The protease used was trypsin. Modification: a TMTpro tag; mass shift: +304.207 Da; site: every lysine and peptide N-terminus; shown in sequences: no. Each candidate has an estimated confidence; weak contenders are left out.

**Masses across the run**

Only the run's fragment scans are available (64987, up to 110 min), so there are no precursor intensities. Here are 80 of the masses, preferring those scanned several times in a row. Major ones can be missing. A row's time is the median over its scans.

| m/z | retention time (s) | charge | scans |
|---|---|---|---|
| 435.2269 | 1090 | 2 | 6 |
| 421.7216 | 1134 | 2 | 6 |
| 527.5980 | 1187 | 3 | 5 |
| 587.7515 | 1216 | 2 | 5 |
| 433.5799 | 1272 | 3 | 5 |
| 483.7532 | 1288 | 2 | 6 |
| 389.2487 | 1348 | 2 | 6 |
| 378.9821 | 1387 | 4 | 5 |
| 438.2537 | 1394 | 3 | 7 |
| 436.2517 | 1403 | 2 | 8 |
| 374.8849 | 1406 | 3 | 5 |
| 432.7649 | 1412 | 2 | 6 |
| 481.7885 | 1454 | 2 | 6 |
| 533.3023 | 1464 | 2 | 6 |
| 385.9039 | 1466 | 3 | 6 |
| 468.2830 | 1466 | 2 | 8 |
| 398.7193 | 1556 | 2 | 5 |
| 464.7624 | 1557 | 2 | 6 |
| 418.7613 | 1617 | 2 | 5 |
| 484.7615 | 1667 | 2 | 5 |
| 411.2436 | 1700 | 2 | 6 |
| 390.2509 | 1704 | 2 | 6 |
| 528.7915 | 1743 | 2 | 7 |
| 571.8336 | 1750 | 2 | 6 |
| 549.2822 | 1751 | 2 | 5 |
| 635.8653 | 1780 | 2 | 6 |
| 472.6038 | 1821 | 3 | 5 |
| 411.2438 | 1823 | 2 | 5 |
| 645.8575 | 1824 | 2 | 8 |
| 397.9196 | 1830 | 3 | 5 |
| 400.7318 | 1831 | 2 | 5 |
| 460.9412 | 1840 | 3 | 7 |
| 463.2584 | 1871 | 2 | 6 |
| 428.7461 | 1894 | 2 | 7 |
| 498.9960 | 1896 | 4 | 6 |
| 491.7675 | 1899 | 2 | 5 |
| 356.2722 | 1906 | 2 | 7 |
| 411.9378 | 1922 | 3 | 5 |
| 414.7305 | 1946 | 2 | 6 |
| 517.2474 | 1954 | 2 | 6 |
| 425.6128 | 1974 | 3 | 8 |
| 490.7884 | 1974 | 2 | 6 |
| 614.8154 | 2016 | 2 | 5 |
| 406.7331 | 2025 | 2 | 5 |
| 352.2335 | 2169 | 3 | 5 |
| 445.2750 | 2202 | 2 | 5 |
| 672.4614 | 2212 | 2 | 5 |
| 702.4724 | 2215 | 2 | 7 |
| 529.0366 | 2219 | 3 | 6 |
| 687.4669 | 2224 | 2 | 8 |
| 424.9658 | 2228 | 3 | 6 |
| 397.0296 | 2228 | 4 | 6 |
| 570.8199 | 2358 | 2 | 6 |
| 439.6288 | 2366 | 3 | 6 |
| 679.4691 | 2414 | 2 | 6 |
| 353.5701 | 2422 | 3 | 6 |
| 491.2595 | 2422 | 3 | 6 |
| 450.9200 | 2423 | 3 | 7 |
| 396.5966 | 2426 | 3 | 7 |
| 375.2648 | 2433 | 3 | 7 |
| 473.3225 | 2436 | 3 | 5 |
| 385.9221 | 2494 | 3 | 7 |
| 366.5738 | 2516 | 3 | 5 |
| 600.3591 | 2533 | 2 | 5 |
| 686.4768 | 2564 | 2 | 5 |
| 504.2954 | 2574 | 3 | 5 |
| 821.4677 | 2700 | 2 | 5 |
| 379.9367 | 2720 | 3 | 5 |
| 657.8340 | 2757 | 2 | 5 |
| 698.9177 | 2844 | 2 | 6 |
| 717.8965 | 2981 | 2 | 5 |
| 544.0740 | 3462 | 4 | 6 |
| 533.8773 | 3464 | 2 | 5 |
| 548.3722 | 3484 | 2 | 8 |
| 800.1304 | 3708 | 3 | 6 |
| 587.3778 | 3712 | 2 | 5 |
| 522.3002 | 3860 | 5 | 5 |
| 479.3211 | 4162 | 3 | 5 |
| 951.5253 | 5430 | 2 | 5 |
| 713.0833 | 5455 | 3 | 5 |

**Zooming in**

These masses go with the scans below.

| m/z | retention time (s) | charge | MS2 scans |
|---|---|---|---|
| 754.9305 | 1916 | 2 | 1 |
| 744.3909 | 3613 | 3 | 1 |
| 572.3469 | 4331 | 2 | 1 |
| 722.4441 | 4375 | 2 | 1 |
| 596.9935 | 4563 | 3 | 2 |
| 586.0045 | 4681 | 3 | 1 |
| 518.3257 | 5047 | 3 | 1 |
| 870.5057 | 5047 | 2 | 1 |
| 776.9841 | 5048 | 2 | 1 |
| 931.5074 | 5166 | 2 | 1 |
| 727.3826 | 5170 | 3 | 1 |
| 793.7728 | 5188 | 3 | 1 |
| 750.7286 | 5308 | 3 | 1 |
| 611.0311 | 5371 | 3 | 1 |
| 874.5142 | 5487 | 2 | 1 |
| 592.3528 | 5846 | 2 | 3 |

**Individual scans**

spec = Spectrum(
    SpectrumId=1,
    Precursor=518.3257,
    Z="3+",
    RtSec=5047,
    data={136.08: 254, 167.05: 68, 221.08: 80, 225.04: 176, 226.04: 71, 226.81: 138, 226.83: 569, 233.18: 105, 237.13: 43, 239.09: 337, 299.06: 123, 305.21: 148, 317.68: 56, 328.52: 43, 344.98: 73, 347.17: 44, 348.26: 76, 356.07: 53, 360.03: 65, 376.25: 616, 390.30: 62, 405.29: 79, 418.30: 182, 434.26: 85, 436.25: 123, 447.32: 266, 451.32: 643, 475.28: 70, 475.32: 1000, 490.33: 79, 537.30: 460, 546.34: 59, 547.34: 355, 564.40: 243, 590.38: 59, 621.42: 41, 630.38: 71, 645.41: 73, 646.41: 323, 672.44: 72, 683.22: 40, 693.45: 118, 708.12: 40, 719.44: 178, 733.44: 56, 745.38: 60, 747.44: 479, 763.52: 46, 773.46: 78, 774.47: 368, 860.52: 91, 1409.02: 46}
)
Best candidate: MTPLLELK
Certainty: secure, 99%
Ion assignments: y1 (451.32), y2 (564.40), y3 (693.45), b1 (436.25), b2 (537.30), b4 (747.44), b5 (860.52), a4 (719.44), cleaved tag (305.21)

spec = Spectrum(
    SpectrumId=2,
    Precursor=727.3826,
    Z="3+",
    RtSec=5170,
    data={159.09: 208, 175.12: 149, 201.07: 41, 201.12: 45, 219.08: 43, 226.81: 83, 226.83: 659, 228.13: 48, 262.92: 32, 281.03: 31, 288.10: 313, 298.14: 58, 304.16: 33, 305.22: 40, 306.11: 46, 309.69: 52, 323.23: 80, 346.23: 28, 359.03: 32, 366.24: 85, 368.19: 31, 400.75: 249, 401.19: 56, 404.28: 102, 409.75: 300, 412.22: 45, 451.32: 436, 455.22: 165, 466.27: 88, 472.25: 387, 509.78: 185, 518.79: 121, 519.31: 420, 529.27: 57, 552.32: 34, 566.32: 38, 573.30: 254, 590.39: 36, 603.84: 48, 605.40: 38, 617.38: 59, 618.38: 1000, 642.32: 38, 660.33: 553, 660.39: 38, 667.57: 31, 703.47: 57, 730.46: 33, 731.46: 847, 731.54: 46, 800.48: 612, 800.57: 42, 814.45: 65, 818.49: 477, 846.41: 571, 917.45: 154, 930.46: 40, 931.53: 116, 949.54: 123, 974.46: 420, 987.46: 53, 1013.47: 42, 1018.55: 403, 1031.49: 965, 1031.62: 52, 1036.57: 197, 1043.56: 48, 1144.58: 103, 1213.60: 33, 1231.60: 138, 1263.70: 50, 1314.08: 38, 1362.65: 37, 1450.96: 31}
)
Best candidate: VDVISMSLGGAWSTPAER
Certainty: secure, 99%
Ion assignments: y1 (175.12), y2 (304.16), y4 (472.25), y5 (573.30), y6 (660.33), y7 (846.41), y8 (917.45), y9 (974.46), y10 (1031.49), y11 (1144.58), y12 (1231.60), y13 (1362.65), b1 (404.28), b2 (519.31), b3 (618.38), b4 (731.46), b5 (818.49), b6 (949.54), b7 (1036.57), b10 (1263.70), y4-NH3 (455.22), y6-H2O (642.32), y10-H2O (1013.47), y12-H2O (1213.60), b5-H2O (800.48), b6-H2O (931.53), b7-H2O (1018.55), a3 (590.39), int SM-H2O (201.07), int IS (201.12), int SM (219.08), int LGG (228.13), int SMS-H2O (288.10), int PAE (298.14), int SMS (306.11), immonium W (159.09), cleaved tag (305.22)

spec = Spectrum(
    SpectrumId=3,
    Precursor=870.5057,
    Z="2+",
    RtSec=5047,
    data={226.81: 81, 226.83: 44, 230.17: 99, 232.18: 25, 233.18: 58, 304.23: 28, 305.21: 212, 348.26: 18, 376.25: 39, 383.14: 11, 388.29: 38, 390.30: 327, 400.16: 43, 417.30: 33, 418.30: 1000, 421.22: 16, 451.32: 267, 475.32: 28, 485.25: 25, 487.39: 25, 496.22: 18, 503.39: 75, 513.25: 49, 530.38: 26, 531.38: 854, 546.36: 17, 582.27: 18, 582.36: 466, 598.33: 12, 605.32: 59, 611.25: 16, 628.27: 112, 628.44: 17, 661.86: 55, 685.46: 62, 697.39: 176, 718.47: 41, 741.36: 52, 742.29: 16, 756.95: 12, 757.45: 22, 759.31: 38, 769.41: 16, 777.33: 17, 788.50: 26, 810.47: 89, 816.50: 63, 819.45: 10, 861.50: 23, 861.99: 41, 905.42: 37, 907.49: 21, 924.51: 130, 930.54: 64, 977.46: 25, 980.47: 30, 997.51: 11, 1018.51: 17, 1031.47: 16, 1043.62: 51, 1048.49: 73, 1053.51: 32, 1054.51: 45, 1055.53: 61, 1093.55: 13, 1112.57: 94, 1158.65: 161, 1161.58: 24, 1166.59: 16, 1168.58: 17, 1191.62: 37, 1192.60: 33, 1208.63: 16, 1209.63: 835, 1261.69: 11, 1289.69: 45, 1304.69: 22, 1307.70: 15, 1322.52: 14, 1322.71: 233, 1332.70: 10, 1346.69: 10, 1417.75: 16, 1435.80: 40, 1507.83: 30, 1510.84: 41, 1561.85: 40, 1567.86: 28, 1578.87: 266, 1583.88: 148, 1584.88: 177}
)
Best candidate: ILPGMNLDMK
Certainty: secure, 99%
Ion assignments: y1 (451.32), y2 (582.36), y3 (697.39), y4 (810.47), y5 (924.51), y7 (1112.57), y8 (1209.63), y8 2+ (605.32), y9 (1322.71), y9 2+ (661.86), b1 (418.30), b2 (531.38), b3 (628.44), b4 (685.46), b5 (816.50), b6 (930.54), b7 (1043.62), b8 (1158.65), b9 (1289.69), y5-NH3 (907.49), y8-H2O (1191.62), y8-NH3 (1192.60), y9-H2O (1304.69), a1 (390.30), a2 (503.39), a5 (788.50), a9 (1261.69), p-H2O 2+ (861.50), p-NH3 2+ (861.99), int PGMN (400.16), int PGMNL (513.25), int PGMNLD (628.27), cleaved tag (305.21)

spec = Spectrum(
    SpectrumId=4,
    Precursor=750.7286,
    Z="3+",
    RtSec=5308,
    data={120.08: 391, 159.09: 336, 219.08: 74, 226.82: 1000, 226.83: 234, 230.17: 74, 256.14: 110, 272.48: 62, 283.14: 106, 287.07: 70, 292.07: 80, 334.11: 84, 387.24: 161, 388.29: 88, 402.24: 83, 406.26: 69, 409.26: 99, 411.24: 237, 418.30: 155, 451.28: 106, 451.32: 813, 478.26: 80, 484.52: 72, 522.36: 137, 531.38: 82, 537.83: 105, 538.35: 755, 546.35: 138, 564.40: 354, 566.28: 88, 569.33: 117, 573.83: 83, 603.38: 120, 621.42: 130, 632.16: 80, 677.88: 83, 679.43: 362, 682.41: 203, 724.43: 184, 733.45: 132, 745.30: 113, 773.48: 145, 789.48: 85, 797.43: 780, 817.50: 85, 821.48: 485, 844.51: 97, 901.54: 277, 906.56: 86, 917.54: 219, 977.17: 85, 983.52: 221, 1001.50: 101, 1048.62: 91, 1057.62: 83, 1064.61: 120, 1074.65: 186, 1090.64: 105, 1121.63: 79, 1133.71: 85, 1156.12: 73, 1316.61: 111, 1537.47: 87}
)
Best candidate: TYLDWM[+15.9949]ADLPWSK
Certainty: secure, 99%
Ion assignments: y1 (451.32), y2 (538.35), y3 (724.43), y4 (821.48), y4 2+ (411.24), b1 (406.26), b2 (569.33), b3 (682.41), b4 (797.43), b5 (983.52), b8 (1316.61), y4-H2O 2+ (402.24), y5-NH3 (917.54), int M[+15.9949]AD (334.11), immonium W (159.09)

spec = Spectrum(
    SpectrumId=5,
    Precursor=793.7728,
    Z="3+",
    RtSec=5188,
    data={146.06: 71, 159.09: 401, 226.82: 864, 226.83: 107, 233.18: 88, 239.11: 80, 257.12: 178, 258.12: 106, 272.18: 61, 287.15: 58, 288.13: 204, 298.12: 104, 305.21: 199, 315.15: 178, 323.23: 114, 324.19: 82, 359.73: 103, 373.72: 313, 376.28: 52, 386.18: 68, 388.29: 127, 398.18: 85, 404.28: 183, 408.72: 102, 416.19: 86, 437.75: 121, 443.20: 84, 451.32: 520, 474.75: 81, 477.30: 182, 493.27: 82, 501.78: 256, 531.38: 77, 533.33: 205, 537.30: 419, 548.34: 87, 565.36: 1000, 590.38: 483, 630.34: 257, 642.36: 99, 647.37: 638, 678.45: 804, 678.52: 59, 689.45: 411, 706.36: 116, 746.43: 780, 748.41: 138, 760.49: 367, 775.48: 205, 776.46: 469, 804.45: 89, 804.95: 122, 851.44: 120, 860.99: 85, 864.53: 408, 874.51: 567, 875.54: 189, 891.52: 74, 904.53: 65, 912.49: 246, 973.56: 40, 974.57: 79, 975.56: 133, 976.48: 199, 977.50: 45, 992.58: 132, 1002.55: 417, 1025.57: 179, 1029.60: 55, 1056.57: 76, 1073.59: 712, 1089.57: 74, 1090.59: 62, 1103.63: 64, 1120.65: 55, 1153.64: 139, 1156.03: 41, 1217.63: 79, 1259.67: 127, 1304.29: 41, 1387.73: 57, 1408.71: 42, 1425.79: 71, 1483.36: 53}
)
Best candidate: VENVQQAWQQWINK
Certainty: secure, 99%
Ion assignments: y1 (451.32), y2 (565.36), y3 (678.45), y4 (864.53), y5 (992.58), y6 (1120.65), b1 (404.28), b2 (533.33), b3 (647.37), b4 (746.43), b6 (1002.55), b7 (1073.59), b8 (1259.67), b9 (1387.73), y2-NH3 (548.34), y5-NH3 (975.56), b3-NH3 (630.34), b7-NH3 (1056.57), a1 (376.28), int QQ (257.12), int AW (258.12), int WQ-CO (287.15), int WQ (315.15), int QAW (386.18), int WQQ (443.20), immonium W (159.09), cleaved tag (305.21)

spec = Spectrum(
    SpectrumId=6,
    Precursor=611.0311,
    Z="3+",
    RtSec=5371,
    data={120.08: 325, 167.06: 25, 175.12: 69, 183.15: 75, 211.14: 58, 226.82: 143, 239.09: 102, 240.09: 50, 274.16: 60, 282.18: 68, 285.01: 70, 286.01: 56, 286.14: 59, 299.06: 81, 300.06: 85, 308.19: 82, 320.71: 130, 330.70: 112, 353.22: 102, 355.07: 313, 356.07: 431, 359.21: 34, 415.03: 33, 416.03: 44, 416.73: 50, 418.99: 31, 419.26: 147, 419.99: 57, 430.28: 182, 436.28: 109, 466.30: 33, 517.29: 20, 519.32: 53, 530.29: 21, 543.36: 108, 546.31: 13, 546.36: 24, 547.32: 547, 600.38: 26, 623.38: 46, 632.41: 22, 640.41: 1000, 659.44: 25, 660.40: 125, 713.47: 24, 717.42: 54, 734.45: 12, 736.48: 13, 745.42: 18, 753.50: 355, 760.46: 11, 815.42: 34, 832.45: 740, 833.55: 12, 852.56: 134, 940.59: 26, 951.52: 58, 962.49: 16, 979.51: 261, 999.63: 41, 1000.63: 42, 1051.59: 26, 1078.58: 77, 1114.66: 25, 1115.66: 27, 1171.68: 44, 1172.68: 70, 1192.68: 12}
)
Best candidate: NQLGDFVLPIAAIR
Certainty: secure, 99%
Ion assignments: y1 (175.12), y4 (430.28), y5 (543.36), y6 (640.41), y6 2+ (320.71), y7 (753.50), y8 (852.56), y9 (999.63), y10 (1114.66), y11 (1171.68), b1 (419.26), b2 (547.32), b3 (660.40), b4 (717.42), b5 (832.45), b6 (979.51), b7 (1078.58), y6-NH3 (623.38), y7-NH3 (736.48), b2-NH3 (530.29), b5-NH3 (815.42), b6-NH3 (962.49), a2 (519.32), a3 (632.41), a6 (951.52), int LP-CO (183.15), int LP (211.14), int PIA (282.18), int LGD (286.14), int PIAA (353.22), int PIAAI (466.30), immonium F (120.08), y9 iso1 (1000.63), y10 iso1 (1115.66)

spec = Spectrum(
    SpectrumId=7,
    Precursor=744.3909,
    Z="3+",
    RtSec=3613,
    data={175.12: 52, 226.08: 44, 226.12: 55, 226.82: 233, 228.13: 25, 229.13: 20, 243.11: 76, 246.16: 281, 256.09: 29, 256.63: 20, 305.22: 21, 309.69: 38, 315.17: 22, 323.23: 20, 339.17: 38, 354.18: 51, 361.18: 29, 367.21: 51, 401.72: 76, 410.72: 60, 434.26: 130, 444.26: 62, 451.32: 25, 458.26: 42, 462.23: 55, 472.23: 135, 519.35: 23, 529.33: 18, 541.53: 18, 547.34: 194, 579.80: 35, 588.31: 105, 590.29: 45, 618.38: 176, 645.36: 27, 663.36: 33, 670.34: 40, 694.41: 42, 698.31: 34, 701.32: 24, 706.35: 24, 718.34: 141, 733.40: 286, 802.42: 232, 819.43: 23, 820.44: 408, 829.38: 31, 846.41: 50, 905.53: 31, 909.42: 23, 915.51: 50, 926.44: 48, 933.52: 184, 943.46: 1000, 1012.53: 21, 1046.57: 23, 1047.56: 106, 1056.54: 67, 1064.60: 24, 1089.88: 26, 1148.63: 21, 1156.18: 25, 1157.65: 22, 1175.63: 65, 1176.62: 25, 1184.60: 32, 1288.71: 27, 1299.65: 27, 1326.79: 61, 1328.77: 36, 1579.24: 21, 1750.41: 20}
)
Best candidate: EIADSLNQLPQQQTDAR
Certainty: secure, 99%
Ion assignments: y1 (175.12), y2 (246.16), y3 (361.18), y4 (462.23), y5 (590.29), y6 (718.34), y7 (846.41), y8 (943.46), y8 2+ (472.23), y9 (1056.54), y10 (1184.60), b1 (434.26), b2 (547.34), b3 (618.38), b4 (733.40), b5 (820.44), b6 (933.52), b7 (1047.56), b8 (1175.63), b9 (1288.71), y2-NH3 (229.13), y6-NH3 (701.32), y7-NH3 (829.38), y8-NH3 (926.44), b2-H2O (529.33), b5-H2O (802.42), b6-H2O (915.51), a2 (519.35), a6 (905.53), int PQ (226.12), int LN (228.13), int NQ (243.11), int SLN (315.17), int PQQ (354.18), int PQQQTD (698.31), cleaved tag (305.22)

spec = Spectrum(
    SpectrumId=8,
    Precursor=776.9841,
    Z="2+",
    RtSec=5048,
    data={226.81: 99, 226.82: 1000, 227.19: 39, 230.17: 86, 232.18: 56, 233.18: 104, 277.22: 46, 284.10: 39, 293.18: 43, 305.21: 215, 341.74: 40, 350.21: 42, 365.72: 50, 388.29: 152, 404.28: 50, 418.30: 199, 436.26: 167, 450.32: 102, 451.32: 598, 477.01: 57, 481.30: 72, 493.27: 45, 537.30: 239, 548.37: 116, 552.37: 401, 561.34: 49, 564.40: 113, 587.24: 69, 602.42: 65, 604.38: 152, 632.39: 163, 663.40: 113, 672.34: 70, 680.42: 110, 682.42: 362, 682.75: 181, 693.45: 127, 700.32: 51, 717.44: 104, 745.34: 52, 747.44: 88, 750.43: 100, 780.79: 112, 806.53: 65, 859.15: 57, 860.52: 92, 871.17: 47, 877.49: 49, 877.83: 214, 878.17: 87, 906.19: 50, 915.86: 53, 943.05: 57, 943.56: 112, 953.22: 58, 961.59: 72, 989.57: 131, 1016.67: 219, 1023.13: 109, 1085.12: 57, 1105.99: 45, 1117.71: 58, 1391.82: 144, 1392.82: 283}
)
The same neutral mass as scan 1, in a different charge state and at about the same time. The peaks in common include that scan's b1, b2, b4, b5, y1, y2 and y3.
Best candidate: MTPLLELK
Certainty: secure, 99%
Ion assignments: y1 (451.32), y2 (564.40), y3 (693.45), y4 (806.53), y6 (1016.67), y7 (1117.71), b1 (436.26), b2 (537.30), b4 (747.44), b5 (860.52), b6 (989.57), cleaved tag (305.21)

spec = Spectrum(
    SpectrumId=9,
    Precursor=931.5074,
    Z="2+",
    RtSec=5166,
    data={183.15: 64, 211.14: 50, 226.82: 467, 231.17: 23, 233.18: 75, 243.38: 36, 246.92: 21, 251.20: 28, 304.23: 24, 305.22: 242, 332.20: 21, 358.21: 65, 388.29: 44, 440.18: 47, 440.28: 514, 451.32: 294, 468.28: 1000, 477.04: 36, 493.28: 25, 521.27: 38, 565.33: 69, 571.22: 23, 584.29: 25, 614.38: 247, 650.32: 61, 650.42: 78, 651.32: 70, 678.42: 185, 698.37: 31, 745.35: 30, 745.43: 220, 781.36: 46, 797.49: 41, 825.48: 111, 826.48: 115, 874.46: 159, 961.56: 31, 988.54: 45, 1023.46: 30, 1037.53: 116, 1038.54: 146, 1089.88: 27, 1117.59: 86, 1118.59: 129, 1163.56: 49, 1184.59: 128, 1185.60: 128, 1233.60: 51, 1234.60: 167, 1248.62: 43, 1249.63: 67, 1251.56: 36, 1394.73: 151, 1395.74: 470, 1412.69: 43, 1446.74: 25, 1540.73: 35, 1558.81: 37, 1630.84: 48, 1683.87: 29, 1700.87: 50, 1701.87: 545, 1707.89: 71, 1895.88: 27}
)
Best candidate: YPIFYEMYK
Certainty: secure, 99%
Ion assignments: y1 (451.32), y2 (614.38), y3 (745.43), y4 (874.46), y5 (1037.53), y6 (1184.59), y8 (1394.73), b1 (468.28), b2 (565.33), b3 (678.42), b4 (825.48), b5 (988.54), b6 (1117.59), b7 (1248.62), y6-NH3 2+ (584.29), a1 (440.28), a3 (650.42), a4 (797.49), int PI-CO (183.15), int PI (211.14), int PIF (358.21), int FYE (440.18), int PIFY (521.27), int FYEM (571.22), int PIFYE (650.32), int PIFYEM (781.36), cleaved tag (305.22), b4 iso1 (826.48), y5 iso1 (1038.54), y6 iso1 (1185.60)

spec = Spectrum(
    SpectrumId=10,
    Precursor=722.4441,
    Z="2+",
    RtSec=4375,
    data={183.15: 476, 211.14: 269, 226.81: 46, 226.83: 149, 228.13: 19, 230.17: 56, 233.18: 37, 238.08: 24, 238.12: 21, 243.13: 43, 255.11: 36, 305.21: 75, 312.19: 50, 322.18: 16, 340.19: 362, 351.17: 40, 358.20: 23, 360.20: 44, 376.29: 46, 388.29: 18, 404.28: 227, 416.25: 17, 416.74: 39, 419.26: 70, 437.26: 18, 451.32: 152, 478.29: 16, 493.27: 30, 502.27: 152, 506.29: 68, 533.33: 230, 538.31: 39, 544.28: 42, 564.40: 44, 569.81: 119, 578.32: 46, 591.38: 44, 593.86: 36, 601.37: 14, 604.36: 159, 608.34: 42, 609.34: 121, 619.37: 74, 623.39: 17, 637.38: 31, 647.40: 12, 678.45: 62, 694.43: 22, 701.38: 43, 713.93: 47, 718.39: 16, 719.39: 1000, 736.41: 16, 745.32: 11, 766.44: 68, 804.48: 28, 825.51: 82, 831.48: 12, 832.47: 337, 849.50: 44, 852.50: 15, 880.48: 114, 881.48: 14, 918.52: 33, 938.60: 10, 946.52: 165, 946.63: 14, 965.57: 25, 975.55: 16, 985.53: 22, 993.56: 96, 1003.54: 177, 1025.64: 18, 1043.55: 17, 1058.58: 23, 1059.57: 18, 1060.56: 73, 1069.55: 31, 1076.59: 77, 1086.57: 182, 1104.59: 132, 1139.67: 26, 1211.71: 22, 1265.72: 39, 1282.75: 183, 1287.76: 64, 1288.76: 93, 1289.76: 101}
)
Best candidate: NSIFNIK
Certainty: probable, 90%
Ion assignments: y1 (451.32), y2 (564.40), y3 (678.45), y4 (825.51), y5 (938.60), y6 (1025.64), b1 (419.26), b2 (506.29), b3 (619.37), b4 (766.44), b5 (880.48), b6 (993.56), b3-H2O (601.37), a2 (478.29), a3 (591.38), a6 (965.57), p-NH3 2+ (713.93), cleaved tag (305.21)

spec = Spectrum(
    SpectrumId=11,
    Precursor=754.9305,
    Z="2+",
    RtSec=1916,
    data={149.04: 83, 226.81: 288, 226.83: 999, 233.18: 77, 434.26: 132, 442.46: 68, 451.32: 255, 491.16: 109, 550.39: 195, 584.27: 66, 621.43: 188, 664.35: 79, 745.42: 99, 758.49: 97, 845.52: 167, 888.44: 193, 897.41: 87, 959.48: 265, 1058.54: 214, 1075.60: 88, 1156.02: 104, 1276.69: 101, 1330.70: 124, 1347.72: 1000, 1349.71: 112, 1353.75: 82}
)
Best candidate: Q[+0.9840]TESHAVK
Certainty: secure, 99%
Ion assignments: y1 (451.32), y2 (550.39), y3 (621.43), y4 (758.49), y5 (845.52), y7 (1075.60), b1 (434.26), b3 (664.35), b5 (888.44), b6 (959.48), b7 (1058.54)

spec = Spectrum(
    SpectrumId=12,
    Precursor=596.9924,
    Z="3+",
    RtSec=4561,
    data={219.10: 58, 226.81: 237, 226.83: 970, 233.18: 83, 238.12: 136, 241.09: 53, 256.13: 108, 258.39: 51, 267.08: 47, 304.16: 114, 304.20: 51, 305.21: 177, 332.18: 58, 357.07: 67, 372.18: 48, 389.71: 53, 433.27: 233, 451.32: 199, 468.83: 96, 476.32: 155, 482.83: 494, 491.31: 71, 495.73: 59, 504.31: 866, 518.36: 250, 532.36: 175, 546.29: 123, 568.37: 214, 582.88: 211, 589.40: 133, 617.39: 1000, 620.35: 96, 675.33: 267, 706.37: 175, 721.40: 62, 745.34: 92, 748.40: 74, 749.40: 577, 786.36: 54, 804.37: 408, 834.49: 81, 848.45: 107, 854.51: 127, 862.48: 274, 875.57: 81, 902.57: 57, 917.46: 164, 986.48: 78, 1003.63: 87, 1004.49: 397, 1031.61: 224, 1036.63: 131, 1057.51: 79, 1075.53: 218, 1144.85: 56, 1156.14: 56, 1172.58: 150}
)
Best candidate: AGALPASLEQ[+0.9840]LEER
Certainty: secure, 99%
Ion assignments: y2 (304.16), y4 (546.29), y5 (675.33), y6 (804.37), y7 (917.46), y8 (1004.49), y9 (1075.53), y10 (1172.58), b2 (433.27), b3 (504.31), b4 (617.39), y6-H2O (786.36), y8-H2O (986.48), y9-H2O (1057.51), b7-H2O (854.51), a3 (476.32), a4 (589.40), int PAS-H2O (238.12), int PAS (256.13), int LEQ[+0.9840] (372.18), cleaved tag (305.21)

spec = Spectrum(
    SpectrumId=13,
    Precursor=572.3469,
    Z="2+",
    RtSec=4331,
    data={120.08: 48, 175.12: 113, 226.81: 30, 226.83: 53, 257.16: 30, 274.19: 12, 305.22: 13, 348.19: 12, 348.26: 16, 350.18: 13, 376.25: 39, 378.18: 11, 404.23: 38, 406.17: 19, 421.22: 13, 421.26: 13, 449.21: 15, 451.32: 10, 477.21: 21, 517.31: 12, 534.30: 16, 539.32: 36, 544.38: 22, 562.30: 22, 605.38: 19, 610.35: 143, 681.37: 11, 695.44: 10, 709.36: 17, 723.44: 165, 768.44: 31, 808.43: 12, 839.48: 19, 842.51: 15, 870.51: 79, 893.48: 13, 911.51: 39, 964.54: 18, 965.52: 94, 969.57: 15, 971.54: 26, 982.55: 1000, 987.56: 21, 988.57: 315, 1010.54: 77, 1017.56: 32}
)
Best candidate: AYALFVR
Certainty: secure, 99%
Ion assignments: y1 (175.12), y2 (274.19), y3 (421.26), y5 (605.38), y6 (768.44), b1 (376.25), b2 (539.32), b3 (610.35), b4 (723.44), b5 (870.51), b6 (969.57), y2-NH3 (257.16), y3-NH3 (404.23), y4-NH3 (517.31), a1 (348.26), a4 (695.44), a5 (842.51), int YAL (348.19), immonium F (120.08), cleaved tag (305.22)

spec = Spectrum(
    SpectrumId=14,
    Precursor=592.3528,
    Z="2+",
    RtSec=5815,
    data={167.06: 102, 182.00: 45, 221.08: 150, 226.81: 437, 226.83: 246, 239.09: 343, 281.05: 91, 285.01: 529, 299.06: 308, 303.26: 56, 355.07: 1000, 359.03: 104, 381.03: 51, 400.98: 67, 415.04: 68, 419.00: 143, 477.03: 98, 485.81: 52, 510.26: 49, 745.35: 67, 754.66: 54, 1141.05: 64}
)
Best candidate: unknown

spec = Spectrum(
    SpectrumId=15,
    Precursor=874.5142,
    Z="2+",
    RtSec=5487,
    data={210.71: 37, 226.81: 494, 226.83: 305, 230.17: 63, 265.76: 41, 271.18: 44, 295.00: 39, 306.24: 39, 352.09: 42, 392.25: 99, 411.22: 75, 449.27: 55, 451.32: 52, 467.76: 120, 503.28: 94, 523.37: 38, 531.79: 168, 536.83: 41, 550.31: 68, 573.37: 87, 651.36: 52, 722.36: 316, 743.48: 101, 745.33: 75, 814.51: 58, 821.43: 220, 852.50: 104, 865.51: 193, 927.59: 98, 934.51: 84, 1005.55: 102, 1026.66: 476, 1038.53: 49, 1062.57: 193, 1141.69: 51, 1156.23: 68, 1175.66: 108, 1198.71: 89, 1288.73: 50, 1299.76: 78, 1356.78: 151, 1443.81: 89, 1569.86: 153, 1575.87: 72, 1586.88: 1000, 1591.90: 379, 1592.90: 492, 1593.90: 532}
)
Best candidate: SGTGDVLAGIITALR
Certainty: probable, 90%
Alternatives: SGTGDVLAGILTALR (outside chance, 5%)
Ion assignments (top candidate): y5 (573.37), y7 (743.48), y8 (814.51), y9 (927.59), y10 (1026.66), y11 (1141.69), y12 (1198.71), y13 (1299.76), y14 (1356.78), b1 (392.25), b2 (449.27), b3 (550.31), b5 (722.36), b6 (821.43), b7 (934.51), b8 (1005.55), b9 (1062.57), b10 (1175.66), b11 (1288.73), y2-NH3 (271.18), p-H2O 2+ (865.51)

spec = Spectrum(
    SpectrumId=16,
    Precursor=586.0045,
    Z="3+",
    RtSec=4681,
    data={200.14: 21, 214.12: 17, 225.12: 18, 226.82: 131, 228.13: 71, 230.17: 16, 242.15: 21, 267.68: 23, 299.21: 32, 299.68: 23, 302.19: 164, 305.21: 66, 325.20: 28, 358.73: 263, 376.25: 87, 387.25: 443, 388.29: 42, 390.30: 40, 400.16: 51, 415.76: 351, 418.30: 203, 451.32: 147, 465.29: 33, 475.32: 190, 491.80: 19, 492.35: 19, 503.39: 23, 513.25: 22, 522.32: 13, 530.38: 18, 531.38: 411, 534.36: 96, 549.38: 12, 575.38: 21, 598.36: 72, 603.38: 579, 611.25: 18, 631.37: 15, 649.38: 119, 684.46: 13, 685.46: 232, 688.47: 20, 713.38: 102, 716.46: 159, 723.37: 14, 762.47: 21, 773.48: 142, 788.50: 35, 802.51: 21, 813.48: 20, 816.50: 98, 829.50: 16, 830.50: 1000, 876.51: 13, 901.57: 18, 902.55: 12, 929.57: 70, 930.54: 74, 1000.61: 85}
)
Against scan 3, this peptide measures about 15.99 Da heavier. Shared peaks include that scan's b1, b2, b4, b5, b6 and y1. Moved by the same mass: scan 3's y2 to 598.36, y3 to 713.38.
Best candidate: ILPGMNLDM[+15.9949]K
Certainty: secure, 99%
Ion assignments: y1 (451.32), y2 (598.36), y2 2+ (299.68), y3 (713.38), b1 (418.30), b2 (531.38), b4 (685.46), b5 (816.50), b6 (930.54), y2-CH4SO (534.36), y2-CH4SO 2+ (267.68), y3-CH4SO (649.38), y4-CH4SO (762.47), y5-CH4SO (876.51), a1 (390.30), a2 (503.39), a5 (788.50), a6 (902.55), int PGMN (400.16), int PGMNL (513.25), cleaved tag (305.21)

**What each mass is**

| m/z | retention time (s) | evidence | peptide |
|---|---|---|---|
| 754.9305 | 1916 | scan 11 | Q[+0.9840]TESHAVK |
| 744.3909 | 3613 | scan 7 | EIADSLNQLPQQQTDAR |
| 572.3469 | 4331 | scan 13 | AYALFVR |
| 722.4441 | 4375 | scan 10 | NSIFNIK |
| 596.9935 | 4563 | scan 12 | AGALPASLEQ[+0.9840]LEER |
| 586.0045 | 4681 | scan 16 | ILPGMNLDM[+15.9949]K |
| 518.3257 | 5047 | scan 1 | MTPLLELK |
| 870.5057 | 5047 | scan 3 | ILPGMNLDMK |
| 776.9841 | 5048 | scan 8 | MTPLLELK |
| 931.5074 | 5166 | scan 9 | YPIFYEMYK |
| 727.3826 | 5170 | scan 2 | VDVISMSLGGAWSTPAER |
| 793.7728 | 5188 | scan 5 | VENVQQAWQQWINK |
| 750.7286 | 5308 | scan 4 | TYLDWM[+15.9949]ADLPWSK |
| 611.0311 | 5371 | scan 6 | NQLGDFVLPIAAIR |
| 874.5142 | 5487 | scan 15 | SGTGDVLAGIITALR |
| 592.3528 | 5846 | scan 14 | not assigned |